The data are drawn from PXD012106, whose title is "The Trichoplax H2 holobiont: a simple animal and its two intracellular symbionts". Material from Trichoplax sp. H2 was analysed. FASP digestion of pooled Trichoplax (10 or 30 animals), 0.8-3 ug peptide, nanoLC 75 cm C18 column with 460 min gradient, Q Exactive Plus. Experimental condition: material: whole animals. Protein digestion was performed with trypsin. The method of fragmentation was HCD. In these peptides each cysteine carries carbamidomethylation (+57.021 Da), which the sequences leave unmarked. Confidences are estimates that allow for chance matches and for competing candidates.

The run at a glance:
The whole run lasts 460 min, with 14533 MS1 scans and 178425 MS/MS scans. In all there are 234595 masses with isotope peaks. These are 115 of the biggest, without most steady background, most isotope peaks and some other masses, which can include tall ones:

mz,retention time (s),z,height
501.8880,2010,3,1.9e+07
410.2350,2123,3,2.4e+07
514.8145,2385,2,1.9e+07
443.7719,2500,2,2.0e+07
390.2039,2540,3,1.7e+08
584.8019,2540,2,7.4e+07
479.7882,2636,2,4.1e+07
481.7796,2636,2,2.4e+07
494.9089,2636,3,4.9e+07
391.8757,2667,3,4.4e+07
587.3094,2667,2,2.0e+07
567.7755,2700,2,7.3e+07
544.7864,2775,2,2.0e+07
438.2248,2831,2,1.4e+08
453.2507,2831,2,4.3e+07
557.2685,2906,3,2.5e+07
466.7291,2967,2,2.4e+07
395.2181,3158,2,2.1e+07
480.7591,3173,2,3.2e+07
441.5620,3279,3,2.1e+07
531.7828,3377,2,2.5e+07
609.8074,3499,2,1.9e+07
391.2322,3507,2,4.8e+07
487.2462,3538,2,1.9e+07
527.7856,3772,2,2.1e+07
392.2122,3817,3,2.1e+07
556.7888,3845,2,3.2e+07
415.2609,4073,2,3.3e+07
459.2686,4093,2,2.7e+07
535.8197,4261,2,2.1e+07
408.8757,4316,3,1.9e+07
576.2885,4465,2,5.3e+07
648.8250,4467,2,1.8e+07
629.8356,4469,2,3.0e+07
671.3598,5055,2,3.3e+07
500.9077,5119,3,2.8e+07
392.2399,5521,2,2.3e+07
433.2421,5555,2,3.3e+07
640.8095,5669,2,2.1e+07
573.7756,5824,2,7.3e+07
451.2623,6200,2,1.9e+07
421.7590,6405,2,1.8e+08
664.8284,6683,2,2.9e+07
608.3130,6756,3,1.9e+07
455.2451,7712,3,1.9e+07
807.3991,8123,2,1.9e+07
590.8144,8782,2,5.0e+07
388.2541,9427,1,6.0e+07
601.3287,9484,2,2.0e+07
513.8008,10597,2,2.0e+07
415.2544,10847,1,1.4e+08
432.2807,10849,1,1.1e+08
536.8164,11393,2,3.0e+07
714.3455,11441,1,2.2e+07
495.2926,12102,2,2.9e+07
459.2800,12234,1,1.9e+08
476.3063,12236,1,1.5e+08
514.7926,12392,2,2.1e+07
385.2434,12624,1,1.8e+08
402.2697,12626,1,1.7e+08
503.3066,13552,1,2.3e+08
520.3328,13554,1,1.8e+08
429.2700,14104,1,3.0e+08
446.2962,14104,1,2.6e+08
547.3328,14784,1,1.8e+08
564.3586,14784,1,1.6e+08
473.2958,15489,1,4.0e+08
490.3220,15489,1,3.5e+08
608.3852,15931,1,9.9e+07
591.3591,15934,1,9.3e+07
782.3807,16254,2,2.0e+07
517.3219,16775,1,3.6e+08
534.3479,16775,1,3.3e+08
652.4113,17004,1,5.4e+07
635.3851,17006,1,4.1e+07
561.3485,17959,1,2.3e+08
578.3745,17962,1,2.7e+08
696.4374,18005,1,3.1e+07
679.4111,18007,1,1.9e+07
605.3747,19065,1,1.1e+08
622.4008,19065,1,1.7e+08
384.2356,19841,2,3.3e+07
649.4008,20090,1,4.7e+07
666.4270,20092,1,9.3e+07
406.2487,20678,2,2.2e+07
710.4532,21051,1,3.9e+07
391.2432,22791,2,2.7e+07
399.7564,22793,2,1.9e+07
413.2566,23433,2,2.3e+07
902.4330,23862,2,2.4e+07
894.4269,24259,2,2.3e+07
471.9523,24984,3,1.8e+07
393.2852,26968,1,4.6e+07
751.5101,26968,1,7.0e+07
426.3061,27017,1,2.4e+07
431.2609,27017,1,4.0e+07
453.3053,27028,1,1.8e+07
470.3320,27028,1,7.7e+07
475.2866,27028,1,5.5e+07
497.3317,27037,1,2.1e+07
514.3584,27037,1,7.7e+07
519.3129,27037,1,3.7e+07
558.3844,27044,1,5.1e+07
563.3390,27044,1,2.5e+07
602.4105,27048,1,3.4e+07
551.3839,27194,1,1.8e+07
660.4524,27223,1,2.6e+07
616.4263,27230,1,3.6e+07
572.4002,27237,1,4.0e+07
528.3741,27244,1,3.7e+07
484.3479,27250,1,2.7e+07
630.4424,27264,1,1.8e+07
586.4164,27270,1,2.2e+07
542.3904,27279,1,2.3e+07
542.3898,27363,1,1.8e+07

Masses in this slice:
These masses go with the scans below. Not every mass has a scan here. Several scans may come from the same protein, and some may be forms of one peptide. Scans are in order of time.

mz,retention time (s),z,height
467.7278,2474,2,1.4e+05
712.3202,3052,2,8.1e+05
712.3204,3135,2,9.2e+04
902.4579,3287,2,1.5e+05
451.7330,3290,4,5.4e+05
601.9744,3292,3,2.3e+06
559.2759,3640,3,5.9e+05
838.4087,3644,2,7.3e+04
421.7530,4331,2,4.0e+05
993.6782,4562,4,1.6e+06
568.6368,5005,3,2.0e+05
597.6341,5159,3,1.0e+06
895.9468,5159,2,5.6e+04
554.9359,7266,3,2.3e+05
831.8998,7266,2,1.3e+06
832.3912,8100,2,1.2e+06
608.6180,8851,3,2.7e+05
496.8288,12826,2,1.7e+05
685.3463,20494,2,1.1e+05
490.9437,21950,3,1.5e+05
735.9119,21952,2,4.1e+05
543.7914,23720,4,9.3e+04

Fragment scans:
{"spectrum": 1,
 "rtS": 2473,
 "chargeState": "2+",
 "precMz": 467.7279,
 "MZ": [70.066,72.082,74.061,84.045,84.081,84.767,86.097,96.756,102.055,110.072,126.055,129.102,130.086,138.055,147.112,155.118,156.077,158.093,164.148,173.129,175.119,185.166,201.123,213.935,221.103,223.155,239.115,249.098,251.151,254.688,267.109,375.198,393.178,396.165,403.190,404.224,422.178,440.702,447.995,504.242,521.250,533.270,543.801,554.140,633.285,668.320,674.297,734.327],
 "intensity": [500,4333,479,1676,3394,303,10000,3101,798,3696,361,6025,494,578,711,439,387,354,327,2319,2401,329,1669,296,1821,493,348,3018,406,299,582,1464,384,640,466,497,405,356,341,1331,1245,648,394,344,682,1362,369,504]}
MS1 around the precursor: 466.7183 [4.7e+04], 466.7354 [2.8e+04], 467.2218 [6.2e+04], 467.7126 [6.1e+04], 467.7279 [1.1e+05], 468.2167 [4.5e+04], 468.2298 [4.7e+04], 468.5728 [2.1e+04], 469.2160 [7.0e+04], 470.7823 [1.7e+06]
Fragment assignments: 74.061 = Imm-T; 84.045 = Imm-E-H2O; 86.097 = Imm-L/I; 102.055 = Imm-E; 158.093 = y1-NH3; 173.129 = a2; 175.119 = y1; 201.123 = b2; 375.198 = y3; 504.242 = y4; 633.285 = y5; 734.327 = y6
Candidates, best first:
  LSTEEAER | confident

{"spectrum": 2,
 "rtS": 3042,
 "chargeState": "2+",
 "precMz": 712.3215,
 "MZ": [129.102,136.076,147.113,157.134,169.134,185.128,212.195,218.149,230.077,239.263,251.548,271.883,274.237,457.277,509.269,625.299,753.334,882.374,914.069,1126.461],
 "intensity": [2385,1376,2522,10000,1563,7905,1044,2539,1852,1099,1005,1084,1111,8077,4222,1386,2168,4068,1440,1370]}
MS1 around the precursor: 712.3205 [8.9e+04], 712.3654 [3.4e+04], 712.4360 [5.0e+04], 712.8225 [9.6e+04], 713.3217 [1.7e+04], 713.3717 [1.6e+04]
Fragment assignments: 129.102 = y1-H2O; 136.076 = Imm-Y; 147.113 = y1; 157.134 = a2; 185.128 = b2; 218.149 = y2; 230.077 = internal-ND; 509.269 = y4; 753.334 = y6; 882.374 = y7
Candidates, best first:
  IANDQEEDYQAK | confident

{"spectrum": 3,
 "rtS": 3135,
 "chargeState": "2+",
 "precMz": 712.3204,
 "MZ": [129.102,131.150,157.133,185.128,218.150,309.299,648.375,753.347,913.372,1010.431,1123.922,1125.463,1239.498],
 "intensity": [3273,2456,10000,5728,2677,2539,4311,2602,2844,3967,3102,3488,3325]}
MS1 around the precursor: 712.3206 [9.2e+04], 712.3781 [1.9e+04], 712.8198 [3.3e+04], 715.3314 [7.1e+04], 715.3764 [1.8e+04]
The same precursor as scan 2, but 2 min later. The peaks in common include that scan's b2, y2 and y6.
Fragment assignments: 129.102 = y1-H2O; 157.133 = a2; 185.128 = b2; 218.150 = y2; 753.347 = y6; 1010.431 = y8; 1125.463 = y9; 1239.498 = y10
Candidates, best first:
  IANDQEEDYQAK | fairly confident

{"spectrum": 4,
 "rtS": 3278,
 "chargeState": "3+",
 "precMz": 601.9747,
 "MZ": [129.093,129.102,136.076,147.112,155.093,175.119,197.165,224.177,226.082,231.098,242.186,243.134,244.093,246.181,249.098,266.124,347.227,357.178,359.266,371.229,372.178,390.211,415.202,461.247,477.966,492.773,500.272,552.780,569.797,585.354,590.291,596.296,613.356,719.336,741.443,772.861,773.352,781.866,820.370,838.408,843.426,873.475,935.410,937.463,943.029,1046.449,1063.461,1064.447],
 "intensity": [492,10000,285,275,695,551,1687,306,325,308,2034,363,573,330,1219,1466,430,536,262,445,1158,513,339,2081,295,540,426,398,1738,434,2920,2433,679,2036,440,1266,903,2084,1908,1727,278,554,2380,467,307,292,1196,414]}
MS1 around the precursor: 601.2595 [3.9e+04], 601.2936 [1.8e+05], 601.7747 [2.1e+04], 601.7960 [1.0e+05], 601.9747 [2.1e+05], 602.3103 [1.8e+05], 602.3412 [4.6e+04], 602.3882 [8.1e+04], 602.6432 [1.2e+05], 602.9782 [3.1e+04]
Fragment assignments: 175.119 = y1; 224.177 = b2-H2O; 231.098 = internal-TE; 242.186 = b2; 243.134 = internal-LE; 244.093 = internal-QD; 371.229 = b3; 372.178 = internal-LEE; 390.211 = y3; 461.247 = y4; 492.773 = b8²⁺; 500.272 = b4; 590.291 = y5; 596.296 = prec-NH3³⁺; 613.356 = b5; 719.336 = y6; 741.443 = b6; 772.861 = y13-H2O²⁺; 773.352 = y13-NH3²⁺; 781.866 = y13²⁺; 820.370 = y7; 838.408 = y14²⁺; 935.410 = y8; 1046.449 = y9-NH3; 1063.461 = y9
Candidates, best first:
  KLEELKQDTEEANTR | confident

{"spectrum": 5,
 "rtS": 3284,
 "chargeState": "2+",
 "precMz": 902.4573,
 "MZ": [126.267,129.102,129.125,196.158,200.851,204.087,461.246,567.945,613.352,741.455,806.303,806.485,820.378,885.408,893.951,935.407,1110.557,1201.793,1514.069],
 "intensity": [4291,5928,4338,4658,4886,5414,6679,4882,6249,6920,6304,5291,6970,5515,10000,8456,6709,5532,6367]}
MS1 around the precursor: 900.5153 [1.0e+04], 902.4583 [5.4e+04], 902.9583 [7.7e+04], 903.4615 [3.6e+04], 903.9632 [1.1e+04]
The same neutral mass as scan 4, at another charge and at about the same time. The peaks in common include scan 4's b5, b6, y4, y7 and y8.
Fragment assignments: 461.246 = y4; 613.352 = b5; 741.455 = b6; 820.378 = y7; 893.951 = prec-NH3²⁺; 935.407 = y8
Candidates, best first:
  KLEELKQDTEEANTR | fairly confident

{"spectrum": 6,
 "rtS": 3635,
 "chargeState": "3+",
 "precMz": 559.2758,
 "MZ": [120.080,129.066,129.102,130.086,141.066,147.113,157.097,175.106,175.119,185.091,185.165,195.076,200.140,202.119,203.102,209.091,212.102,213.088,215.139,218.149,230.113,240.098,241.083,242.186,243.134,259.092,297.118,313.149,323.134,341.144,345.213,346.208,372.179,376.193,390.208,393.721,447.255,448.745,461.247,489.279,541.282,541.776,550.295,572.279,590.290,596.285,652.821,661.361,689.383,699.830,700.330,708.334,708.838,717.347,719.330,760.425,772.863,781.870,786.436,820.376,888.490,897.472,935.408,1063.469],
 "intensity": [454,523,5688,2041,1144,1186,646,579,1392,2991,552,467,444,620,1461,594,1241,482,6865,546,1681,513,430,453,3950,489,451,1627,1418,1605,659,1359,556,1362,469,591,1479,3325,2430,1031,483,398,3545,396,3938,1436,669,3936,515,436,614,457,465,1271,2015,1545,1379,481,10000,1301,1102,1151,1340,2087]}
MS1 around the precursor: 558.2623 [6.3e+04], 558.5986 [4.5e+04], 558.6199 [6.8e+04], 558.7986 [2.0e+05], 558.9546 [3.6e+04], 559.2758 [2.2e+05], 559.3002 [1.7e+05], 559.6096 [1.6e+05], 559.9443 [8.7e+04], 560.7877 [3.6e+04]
Relative to scan 5, the neutral mass is about 128.09 Da lighter. The peaks in common include that scan's y4, y7 and y8.
Fragment assignments: 175.119 = y1; 215.139 = a2; 243.134 = b2; 372.179 = b3; 390.208 = y3; 461.247 = y4; 572.279 = y5-H2O; 590.290 = y5; 596.285 = y10²⁺; 652.821 = y11²⁺; 708.334 = y12-H2O²⁺; 708.838 = y12-NH3²⁺; 717.347 = y12²⁺; 719.330 = y6; 772.863 = y13-H2O²⁺; 781.870 = y13²⁺; 820.376 = y7; 935.408 = y8; 1063.469 = y9
Candidates, best first:
  LEELKQDTEEANTR | confident
Further peaks fit a co-eluting peptide: TTQPELTGAAK, charge 2, m/z 558.80; its peaks: 147.113 = y1; 203.102 = b2; 218.149 = y2; 346.208 = y4; 447.255 = y5; 689.383 = y7; 786.436 = y8

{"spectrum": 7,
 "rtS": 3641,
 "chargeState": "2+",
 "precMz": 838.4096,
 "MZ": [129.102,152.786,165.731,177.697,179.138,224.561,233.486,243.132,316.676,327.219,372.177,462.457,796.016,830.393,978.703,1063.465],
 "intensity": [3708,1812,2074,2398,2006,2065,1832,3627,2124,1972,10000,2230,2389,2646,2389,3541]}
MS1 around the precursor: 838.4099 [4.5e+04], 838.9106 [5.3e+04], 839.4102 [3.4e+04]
The same neutral mass as scan 6, in a different charge state and at about the same time. Shared peaks include that scan's b2, b3 and y9.
Fragment assignments: 243.132 = b2; 372.177 = b3; 1063.465 = y9
Candidates, best first:
  LEELKQDTEEANTR | tentative

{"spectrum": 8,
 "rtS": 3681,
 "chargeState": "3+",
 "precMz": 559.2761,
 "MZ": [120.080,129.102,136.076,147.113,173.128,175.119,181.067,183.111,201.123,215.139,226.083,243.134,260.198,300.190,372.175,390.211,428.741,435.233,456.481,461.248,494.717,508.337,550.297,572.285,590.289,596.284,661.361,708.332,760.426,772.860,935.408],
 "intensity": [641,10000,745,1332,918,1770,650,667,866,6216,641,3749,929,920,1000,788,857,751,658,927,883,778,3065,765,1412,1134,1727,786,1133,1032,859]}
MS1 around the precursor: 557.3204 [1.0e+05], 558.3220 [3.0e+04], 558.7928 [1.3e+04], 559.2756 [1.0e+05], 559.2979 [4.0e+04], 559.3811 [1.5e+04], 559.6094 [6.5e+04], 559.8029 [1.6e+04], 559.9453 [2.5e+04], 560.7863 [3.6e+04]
The same precursor as scan 6. Shared peaks include scan 6's b2, b3, y1, y3, y4, y5, y8 and y10²⁺.
Fragment assignments: 175.119 = y1; 215.139 = a2; 243.134 = b2; 372.175 = b3; 390.211 = y3; 461.248 = y4; 590.289 = y5; 596.284 = y10²⁺; 772.860 = y13-H2O²⁺; 935.408 = y8
Candidates, best first:
  LEELKQDTEEANTR | confident

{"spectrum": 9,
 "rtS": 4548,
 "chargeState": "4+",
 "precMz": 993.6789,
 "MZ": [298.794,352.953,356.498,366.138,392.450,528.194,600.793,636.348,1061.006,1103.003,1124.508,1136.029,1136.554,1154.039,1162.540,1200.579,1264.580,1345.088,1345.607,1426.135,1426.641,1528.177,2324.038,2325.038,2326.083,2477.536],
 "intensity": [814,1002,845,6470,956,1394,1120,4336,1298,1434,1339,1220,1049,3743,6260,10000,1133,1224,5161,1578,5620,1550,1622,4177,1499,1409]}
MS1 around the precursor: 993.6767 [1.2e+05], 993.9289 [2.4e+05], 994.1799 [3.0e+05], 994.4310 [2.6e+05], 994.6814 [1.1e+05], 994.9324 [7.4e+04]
Fragment assignments: no assignments
Candidates, best first: unknown

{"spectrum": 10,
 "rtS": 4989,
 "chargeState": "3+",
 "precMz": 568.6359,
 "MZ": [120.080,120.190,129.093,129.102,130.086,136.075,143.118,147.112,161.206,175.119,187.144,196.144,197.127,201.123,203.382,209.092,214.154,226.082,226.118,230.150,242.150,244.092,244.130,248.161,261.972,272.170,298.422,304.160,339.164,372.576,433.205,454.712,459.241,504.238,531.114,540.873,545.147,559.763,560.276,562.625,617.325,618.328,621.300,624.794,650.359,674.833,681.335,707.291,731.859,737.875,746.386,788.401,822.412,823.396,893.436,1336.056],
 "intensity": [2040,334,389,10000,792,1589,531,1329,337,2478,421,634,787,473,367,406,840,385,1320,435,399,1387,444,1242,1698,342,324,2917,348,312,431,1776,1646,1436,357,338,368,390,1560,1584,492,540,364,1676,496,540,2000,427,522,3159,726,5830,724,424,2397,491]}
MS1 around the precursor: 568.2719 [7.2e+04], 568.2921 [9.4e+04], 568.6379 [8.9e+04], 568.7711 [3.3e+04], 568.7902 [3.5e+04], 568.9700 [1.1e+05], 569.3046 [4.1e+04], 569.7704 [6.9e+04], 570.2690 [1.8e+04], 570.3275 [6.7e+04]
Fragment assignments: 175.119 = y1; 230.150 = b2; 304.160 = y2; 433.205 = y3; 459.241 = y7²⁺; 560.276 = y9²⁺; 562.625 = prec-H2O³⁺; 624.794 = y10²⁺; 681.335 = y11²⁺; 737.875 = y12²⁺; 788.401 = y13²⁺
Candidates, best first:
  KTLLESDLNRTEER | confident

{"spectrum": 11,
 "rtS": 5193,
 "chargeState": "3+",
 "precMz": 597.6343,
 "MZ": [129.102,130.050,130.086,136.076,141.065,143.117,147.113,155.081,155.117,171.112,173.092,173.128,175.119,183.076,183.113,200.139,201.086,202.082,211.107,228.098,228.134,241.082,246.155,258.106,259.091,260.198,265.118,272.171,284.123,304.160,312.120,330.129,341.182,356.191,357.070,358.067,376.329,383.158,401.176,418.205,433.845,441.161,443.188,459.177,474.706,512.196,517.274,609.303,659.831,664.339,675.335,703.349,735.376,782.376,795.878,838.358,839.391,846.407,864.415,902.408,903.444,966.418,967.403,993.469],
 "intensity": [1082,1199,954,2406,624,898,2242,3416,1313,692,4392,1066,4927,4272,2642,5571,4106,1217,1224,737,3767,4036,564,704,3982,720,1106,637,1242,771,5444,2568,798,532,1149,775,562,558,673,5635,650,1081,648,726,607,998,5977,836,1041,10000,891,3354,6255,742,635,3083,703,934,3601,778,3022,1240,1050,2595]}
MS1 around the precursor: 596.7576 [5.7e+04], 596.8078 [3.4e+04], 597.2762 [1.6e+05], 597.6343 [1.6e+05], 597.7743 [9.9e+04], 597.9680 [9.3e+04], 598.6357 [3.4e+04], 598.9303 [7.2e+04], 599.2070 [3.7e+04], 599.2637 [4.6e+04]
Fragment assignments: 129.102 = y1-H2O; 130.086 = y1-NH3; 147.113 = y1; 200.139 = a2; 211.107 = b2-NH3; 228.134 = b2; 609.303 = y10²⁺; 659.831 = y11²⁺; 675.335 = y5; 703.349 = y12²⁺; 782.376 = y14²⁺; 839.391 = y15²⁺; 903.444 = y7
Candidates, best first:
  LNSASTSNLDLENERK | confident
Further peaks fit a co-eluting peptide: EAEEAFVNER, charge 2, m/z 597.27; its peaks: 175.119 = y1; 201.086 = b2; 304.160 = y2; 330.129 = b3; 664.339 = y5; 735.376 = y6; 864.415 = y7

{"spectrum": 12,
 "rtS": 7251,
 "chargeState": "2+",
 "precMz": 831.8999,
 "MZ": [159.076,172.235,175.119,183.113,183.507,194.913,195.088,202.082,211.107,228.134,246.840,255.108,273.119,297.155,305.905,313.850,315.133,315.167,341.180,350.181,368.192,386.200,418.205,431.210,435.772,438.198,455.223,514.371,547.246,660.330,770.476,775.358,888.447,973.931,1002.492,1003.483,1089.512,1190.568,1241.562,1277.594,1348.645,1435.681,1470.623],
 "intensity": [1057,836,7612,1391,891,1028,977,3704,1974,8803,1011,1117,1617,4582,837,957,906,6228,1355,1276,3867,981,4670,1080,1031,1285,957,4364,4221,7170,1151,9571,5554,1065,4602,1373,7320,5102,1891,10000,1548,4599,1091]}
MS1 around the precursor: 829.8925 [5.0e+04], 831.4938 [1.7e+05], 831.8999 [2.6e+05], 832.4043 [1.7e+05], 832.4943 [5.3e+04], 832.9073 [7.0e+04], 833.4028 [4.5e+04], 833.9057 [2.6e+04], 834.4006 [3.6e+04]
Fragment assignments: 159.076 = internal-SA; 175.119 = y1; 202.082 = internal-NS; 211.107 = b2-NH3; 228.134 = b2; 255.108 = internal-NSA-H2O; 273.119 = internal-NSA; 297.155 = b3-H2O; 315.167 = b3; 368.192 = b4-H2O; 386.200 = b4; 418.205 = y3; 455.223 = b5-H2O; 547.246 = y4; 660.330 = y5; 775.358 = b8; 888.447 = b9; 1002.492 = y8; 1003.483 = b10; 1089.512 = y9; 1190.568 = y10; 1277.594 = y11; 1348.645 = y12; 1435.681 = y13
Candidates, best first:
  LNSASTSNLDLENER | confident

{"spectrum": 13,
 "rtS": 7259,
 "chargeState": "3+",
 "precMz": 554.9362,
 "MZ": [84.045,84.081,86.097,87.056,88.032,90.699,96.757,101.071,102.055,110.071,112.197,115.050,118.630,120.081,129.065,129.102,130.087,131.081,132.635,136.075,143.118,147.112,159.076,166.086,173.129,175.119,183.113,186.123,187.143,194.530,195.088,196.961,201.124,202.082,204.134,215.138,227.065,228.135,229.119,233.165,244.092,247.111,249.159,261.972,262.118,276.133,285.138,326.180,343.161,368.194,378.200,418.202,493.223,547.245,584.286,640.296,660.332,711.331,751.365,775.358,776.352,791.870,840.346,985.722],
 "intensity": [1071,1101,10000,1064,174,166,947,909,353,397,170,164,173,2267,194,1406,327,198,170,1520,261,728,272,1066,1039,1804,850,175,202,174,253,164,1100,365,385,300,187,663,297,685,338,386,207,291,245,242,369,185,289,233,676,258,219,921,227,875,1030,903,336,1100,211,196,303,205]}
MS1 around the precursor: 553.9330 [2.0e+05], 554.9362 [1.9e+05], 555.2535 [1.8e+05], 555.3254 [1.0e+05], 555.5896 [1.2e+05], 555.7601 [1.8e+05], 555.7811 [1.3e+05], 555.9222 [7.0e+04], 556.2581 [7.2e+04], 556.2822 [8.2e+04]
Same neutral mass as scan 12, at another charge and at about the same time. Shared peaks include that scan's b2, b8, y1, y3, y4 and y5.
Fragment assignments: 84.045 = Imm-E-H2O; 86.097 = Imm-L/I; 87.056 = Imm-N; 102.055 = Imm-E; 175.119 = y1; 228.135 = b2; 343.161 = internal-NLD; 368.194 = b4-H2O; 418.202 = y3; 547.245 = y4; 660.332 = y5; 775.358 = b8
Candidates, best first:
  LNSASTSNLDLENER | fairly confident

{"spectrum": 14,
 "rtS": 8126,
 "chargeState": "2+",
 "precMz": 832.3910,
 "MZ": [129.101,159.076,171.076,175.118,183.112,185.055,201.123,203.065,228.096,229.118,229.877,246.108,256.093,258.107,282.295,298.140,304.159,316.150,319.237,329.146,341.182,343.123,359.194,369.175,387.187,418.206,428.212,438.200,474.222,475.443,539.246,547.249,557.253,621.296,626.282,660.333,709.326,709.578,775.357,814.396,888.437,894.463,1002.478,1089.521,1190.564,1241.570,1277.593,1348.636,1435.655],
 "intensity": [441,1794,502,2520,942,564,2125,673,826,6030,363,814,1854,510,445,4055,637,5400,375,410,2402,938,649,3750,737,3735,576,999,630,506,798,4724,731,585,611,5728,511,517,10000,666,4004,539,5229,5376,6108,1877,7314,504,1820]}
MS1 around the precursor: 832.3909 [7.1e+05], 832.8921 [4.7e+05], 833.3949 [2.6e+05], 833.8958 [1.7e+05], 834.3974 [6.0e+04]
Against scan 13, the neutral mass is about 0.98 Da heavier. Recurring here: scan 13's y1, y3, y4 and y5. Shifted by that mass: that scan's b2 to 229.118.
Fragment assignments: 159.076 = internal-SA; 175.118 = y1; 185.055 = internal-N[+0.9840]S-H2O; 201.123 = a2; 203.065 = internal-N[+0.9840]S; 228.096 = internal-SAS-H2O; 229.118 = b2; 246.108 = internal-SAS; 298.140 = b3-H2O; 304.159 = y2; 316.150 = b3; 359.194 = a4; 369.175 = b4-H2O; 387.187 = b4; 418.206 = y3; 474.222 = b5; 547.249 = y4; 557.253 = b6-H2O; 660.333 = y5; 709.326 = y13-H2O²⁺; 775.357 = y6; 888.437 = y7; 1002.478 = y8; 1089.521 = y9; 1190.564 = y10; 1277.593 = y11; 1348.636 = y12; 1435.655 = y13
Candidates, best first:
  LN[+0.9840]SASTSNLDLENER | fairly confident

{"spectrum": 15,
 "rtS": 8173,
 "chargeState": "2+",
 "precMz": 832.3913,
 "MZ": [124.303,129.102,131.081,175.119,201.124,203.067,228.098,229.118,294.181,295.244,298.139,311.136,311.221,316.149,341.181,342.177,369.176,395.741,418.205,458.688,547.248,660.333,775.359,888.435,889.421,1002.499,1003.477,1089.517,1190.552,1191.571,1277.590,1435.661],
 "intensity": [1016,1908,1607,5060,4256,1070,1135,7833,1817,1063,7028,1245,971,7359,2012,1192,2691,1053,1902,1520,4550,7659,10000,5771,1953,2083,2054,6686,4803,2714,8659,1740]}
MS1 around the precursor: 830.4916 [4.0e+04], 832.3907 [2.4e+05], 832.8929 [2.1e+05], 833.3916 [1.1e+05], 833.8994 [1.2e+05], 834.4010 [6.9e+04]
Same precursor as scan 14. Shared peaks include that scan's y5, y6, y7, y8, y9, y10, y11 and y13.
Fragment assignments: 175.119 = y1; 201.124 = a2; 203.067 = internal-N[+0.9840]S; 229.118 = b2; 298.139 = b3-H2O; 316.149 = b3; 369.176 = b4-H2O; 418.205 = y3; 547.248 = y4; 660.333 = y5; 775.359 = y6; 888.435 = y7; 889.421 = b9; 1002.499 = y8; 1089.517 = y9; 1190.552 = y10; 1277.590 = y11; 1435.661 = y13
Candidates, best first:
  LN[+0.9840]SASTSNLDLENER | fairly confident

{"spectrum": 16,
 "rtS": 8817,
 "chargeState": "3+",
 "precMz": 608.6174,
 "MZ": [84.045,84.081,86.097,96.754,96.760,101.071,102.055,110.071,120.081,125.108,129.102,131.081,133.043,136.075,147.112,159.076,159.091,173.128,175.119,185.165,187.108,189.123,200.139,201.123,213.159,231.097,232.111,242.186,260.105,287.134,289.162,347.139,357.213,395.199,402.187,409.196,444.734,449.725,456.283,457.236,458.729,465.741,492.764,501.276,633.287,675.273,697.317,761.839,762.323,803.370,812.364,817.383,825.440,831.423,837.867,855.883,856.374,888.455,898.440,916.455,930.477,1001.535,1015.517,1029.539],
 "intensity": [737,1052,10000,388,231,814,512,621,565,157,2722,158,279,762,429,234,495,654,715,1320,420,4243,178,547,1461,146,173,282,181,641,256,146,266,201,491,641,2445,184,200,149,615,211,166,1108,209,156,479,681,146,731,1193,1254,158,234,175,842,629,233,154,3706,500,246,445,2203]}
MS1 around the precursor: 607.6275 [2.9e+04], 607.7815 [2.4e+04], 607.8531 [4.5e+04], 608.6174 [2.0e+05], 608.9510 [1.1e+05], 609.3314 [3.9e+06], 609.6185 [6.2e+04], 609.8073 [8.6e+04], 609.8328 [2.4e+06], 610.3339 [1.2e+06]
Compared with scan 1, this peptide measures about 889.39 Da heavier. Recurring here: scan 1's b2, y1 and y5.
Fragment assignments: 84.045 = Imm-E-H2O; 86.097 = Imm-L/I; 101.071 = Imm-Q; 102.055 = Imm-E; 120.081 = Imm-F; 173.128 = a2; 175.119 = y1; 201.123 = b2; 231.097 = internal-TE; 287.134 = y2-NH3; 449.725 = b8-H2O²⁺; 458.729 = b8²⁺; 633.287 = y5; 697.317 = y11²⁺; 761.839 = y12²⁺; 803.370 = y13-H2O²⁺; 812.364 = y13²⁺; 855.883 = y14²⁺; 898.440 = b8-H2O; 916.455 = b8
Candidates, best first:
  LSTEEAERQFEEAER | confident
Further peaks fit a co-eluting peptide: IKDVGGSCVLVA, charge 2, m/z 609.33; its peaks: 189.123 = y2; 242.186 = b2; 357.213 = b3; 456.283 = b4; 817.383 = b8; 1029.539 = b10

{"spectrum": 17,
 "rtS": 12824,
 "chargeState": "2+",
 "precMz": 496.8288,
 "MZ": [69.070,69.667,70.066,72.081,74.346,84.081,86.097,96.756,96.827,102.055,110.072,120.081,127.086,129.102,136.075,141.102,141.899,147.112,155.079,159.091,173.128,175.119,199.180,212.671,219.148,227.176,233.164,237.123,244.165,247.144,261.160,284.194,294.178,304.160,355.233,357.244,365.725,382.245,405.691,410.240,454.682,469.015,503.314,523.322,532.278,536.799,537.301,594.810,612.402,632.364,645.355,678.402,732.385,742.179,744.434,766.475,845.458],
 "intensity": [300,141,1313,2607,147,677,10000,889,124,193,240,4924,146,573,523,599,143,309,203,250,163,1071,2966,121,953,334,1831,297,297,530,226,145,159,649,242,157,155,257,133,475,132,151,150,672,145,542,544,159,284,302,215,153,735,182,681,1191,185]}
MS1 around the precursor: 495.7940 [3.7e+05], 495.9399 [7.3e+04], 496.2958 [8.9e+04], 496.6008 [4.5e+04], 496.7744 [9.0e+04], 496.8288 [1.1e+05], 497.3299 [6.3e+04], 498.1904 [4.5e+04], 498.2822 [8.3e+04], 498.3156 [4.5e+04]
Fragment assignments: 70.066 = Imm-P; 84.081 = Imm-K-NH3; 86.097 = Imm-L/I; 127.086 = internal-GP-CO; 129.102 = y1-H2O; 147.112 = y1; 155.079 = internal-GP; 199.180 = a2; 227.176 = b2; 244.165 = y2; 284.194 = b3; 355.233 = y7²⁺; 357.244 = y3; 523.322 = b6; 612.402 = y6; 766.475 = y8
Candidates, best first:
  IIGPAAILPK | confident

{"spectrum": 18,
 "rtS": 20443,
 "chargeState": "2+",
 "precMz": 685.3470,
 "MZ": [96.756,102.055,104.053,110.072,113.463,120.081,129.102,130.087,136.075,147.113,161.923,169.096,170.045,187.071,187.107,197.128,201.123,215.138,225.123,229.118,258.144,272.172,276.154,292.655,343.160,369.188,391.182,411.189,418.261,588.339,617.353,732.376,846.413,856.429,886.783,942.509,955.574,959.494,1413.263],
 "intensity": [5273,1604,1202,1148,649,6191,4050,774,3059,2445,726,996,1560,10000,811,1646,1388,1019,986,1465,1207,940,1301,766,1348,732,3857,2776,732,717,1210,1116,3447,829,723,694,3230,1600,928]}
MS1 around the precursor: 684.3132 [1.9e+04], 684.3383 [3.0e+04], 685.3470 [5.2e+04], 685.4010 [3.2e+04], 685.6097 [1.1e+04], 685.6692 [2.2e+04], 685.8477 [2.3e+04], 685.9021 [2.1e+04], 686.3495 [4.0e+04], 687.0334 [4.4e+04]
Fragment assignments: 102.055 = Imm-E; 129.102 = y1-H2O; 130.087 = y1-NH3; 147.113 = y1; 197.128 = a2; 225.123 = b2; 258.144 = y2-H2O; 276.154 = y2; 343.160 = internal-IND; 391.182 = y3; 411.189 = b4; 617.353 = y5; 732.376 = y6; 846.413 = y7; 959.494 = y8
Candidates, best first:
  [-17.0265]-QLGEINDLLDEK | confident

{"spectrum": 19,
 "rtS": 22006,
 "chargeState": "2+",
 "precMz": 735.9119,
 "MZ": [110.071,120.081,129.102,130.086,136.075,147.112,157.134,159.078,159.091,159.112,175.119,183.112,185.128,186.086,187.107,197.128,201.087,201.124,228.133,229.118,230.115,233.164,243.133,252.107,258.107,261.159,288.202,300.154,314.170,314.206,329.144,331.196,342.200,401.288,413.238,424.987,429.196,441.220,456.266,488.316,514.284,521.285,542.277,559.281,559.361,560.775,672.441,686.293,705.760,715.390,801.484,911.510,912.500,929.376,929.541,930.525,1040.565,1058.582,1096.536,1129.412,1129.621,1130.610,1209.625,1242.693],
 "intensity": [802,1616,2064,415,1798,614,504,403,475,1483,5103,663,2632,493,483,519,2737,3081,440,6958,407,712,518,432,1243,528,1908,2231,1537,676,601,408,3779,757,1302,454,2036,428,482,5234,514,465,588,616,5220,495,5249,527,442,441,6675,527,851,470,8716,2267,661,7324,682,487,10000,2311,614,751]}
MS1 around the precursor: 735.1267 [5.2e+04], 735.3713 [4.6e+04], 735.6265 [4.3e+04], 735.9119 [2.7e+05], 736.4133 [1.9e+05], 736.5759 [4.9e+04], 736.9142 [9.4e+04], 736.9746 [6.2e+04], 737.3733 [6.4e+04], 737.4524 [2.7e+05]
Fragment assignments: 157.134 = internal-IA-CO; 159.078 = internal-AS; 175.119 = y1; 185.128 = internal-IA; 201.087 = internal-AE; 201.124 = a2; 229.118 = b2; 230.115 = internal-EQ-CO; 243.133 = internal-EL; 258.107 = internal-EQ; 288.202 = y2; 300.154 = internal-DIA; 314.170 = internal-IAE; 314.206 = a3; 329.144 = internal-AEQ; 342.200 = b3; 401.288 = y3; 413.238 = b4; 429.196 = internal-DIAE; 456.266 = y8-H2O²⁺; 488.316 = y4; 514.284 = a5; 521.285 = y9-NH3²⁺; 542.277 = b5; 559.361 = y5; 672.441 = y6; 801.484 = y7; 912.500 = y8-NH3; 929.541 = y8; 1040.565 = y9-H2O; 1058.582 = y9; 1129.621 = y10; 1242.693 = y11
Candidates, best first:
  LDIAEQELASLIR | confident

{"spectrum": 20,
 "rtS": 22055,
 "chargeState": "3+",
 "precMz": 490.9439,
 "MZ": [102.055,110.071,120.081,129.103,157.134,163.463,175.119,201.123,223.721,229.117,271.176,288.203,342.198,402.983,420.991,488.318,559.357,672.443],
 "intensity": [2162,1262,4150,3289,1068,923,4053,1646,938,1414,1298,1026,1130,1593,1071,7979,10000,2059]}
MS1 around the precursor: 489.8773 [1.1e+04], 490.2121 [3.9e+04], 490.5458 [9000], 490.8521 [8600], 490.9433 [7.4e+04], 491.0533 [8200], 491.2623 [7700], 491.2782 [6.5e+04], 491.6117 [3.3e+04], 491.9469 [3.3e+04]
Same neutral mass as scan 19, at another charge. The peaks in common include that scan's b2, b3, y1, y2, y4, y5 and y6.
Fragment assignments: 102.055 = Imm-E; 175.119 = y1; 201.123 = a2; 229.117 = b2; 271.176 = y2-NH3; 288.203 = y2; 342.198 = b3; 488.318 = y4; 559.357 = y5; 672.443 = y6
Candidates, best first:
  LDIAEQELASLIR | confident

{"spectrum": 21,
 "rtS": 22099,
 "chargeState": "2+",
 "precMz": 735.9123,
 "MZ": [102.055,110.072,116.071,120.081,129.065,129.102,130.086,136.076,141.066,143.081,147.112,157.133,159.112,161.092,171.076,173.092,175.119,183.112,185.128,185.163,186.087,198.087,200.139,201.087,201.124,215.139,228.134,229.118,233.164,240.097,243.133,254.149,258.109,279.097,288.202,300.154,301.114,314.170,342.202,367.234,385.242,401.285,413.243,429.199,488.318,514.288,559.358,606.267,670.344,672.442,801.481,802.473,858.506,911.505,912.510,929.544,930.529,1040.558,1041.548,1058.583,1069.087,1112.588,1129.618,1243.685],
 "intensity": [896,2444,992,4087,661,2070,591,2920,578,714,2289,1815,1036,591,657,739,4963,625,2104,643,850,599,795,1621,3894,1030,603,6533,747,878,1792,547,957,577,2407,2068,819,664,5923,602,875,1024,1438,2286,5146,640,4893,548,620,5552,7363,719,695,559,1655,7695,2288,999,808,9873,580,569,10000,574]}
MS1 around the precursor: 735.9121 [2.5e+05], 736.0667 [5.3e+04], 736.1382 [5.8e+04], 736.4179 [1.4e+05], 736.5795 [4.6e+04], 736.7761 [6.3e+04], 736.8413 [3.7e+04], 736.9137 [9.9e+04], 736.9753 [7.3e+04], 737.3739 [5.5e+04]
The same neutral mass as scan 20, in a different charge state. Recurring here: that scan's b2, b3, y1, y2, y4, y5 and y6.
Fragment assignments: 102.055 = Imm-E; 157.133 = internal-IA-CO; 173.092 = internal-AE-CO; 175.119 = y1; 185.128 = internal-IA; 201.087 = internal-AE; 201.124 = a2; 215.139 = internal-EL-CO; 229.118 = b2; 240.097 = internal-EQ-H2O; 243.133 = internal-EL; 258.109 = internal-EQ; 288.202 = y2; 300.154 = internal-DIA; 314.170 = internal-IAE; 342.202 = b3; 385.242 = a4; 401.285 = y3; 413.243 = b4; 429.199 = internal-DIAE; 488.318 = y4; 559.358 = y5; 670.344 = b6; 672.442 = y6; 801.481 = y7; 912.510 = y8-NH3; 929.544 = y8; 1040.558 = y9-H2O; 1041.548 = y9-NH3; 1058.583 = y9; 1112.588 = y10-NH3; 1129.618 = y10
Candidates, best first:
  LDIAEQELASLIR | confident

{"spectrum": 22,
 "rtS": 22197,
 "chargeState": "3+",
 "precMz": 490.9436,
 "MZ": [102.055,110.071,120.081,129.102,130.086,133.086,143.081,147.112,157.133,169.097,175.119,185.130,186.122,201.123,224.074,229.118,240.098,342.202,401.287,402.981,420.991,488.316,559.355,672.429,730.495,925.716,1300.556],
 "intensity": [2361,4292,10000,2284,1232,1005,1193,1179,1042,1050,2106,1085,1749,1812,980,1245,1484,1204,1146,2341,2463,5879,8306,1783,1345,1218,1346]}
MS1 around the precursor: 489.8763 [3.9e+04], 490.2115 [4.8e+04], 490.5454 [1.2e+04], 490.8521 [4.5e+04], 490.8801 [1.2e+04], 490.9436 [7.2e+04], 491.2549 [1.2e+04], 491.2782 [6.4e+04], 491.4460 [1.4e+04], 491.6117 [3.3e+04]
The same neutral mass as scan 19, at another charge, but 3 min later. Shared peaks include scan 19's b2, b3, y1, y3, y4 and y5.
Fragment assignments: 102.055 = Imm-E; 175.119 = y1; 201.123 = a2; 229.118 = b2; 342.202 = b3; 401.287 = y3; 488.316 = y4; 559.355 = y5
Candidates, best first:
  LDIAEQELASLIR | confident

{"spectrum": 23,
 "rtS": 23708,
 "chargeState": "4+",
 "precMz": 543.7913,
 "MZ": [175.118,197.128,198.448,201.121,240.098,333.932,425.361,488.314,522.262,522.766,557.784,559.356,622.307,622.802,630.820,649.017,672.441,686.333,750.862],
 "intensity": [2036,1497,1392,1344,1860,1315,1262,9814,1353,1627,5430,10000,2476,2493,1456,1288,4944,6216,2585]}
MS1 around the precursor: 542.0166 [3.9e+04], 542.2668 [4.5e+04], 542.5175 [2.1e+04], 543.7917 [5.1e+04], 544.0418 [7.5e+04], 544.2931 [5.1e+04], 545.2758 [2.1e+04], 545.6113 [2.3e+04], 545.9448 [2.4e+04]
Relative to scan 21, the neutral mass is about 701.33 Da heavier. Recurring here: that scan's y1, y4, y5 and y6.
Fragment assignments: 175.118 = y1; 201.121 = internal-SL; 488.314 = y4; 522.262 = b9²⁺; 522.766 = b9²⁺ 13C; 557.784 = b10²⁺; 559.356 = y5; 622.307 = b11²⁺; 672.441 = y6; 686.333 = b12²⁺; 750.862 = b13²⁺
Candidates, best first:
  KEACGRLDIAEQELASLIR | fairly confident

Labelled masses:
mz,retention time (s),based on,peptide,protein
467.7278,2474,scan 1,LSTEEAER,Tropomyosin (B3RL32)
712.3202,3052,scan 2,IANDQEEDYQAK,Tropomyosin (B3RL32)
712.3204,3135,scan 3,IANDQEEDYQAK,Tropomyosin (B3RL32)
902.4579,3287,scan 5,KLEELKQDTEEANTR,Tropomyosin (B3RL32)
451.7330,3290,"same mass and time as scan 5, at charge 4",KLEELKQDTEEANTR,Tropomyosin (B3RL32)
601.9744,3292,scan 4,KLEELKQDTEEANTR,Tropomyosin (B3RL32)
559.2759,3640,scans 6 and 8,LEELKQDTEEANTR,Tropomyosin (B3RL32)
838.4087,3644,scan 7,LEELKQDTEEANTR (uncertain),"Tropomyosin (B3RL32), if the peptide is right"
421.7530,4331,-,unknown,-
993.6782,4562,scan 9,unknown,-
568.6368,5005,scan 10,KTLLESDLNRTEER,Tropomyosin (B3RL32)
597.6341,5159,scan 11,LNSASTSNLDLENERK,Tropomyosin (B3RL32)
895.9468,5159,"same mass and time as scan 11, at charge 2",LNSASTSNLDLENERK,Tropomyosin (B3RL32)
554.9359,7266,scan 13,LNSASTSNLDLENER,Tropomyosin (B3RL32)
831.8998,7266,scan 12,LNSASTSNLDLENER,Tropomyosin (B3RL32)
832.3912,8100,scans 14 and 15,LN[+0.9840]SASTSNLDLENER,Tropomyosin (B3RL32)
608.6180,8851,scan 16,LSTEEAERQFEEAER,Tropomyosin (B3RL32)
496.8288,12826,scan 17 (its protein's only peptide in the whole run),IIGPAAILPK,NADH dehydrogenase [ubiquinone] 1 alpha subcomplex assembly factor 3 (B3RI92) (rests on one peptide)
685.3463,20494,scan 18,[-17.0265]-QLGEINDLLDEK,Tropomyosin (B3RL32)
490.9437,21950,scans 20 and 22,LDIAEQELASLIR,Tropomyosin (B3RL32)
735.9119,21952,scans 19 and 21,LDIAEQELASLIR,Tropomyosin (B3RL32)
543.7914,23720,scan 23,KEACGRLDIAEQELASLIR,Tropomyosin (B3RL32)

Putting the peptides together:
- Scans 1, 2, 3, 4, 5, 6, 8, 10, 11, 12, 13, 14, 15, 16, 18, 19, 20, 21, 22 and 23: 11 peptides of Tropomyosin (TRIADDRAFT_51860, B3RL32, Trichoplax adhaerens). These scans cover residues 10-24, 33-51, 53-66, 74-89, 114-128, 174-185 and 213-224 of its 245 residues. Scan 7 may belong here too.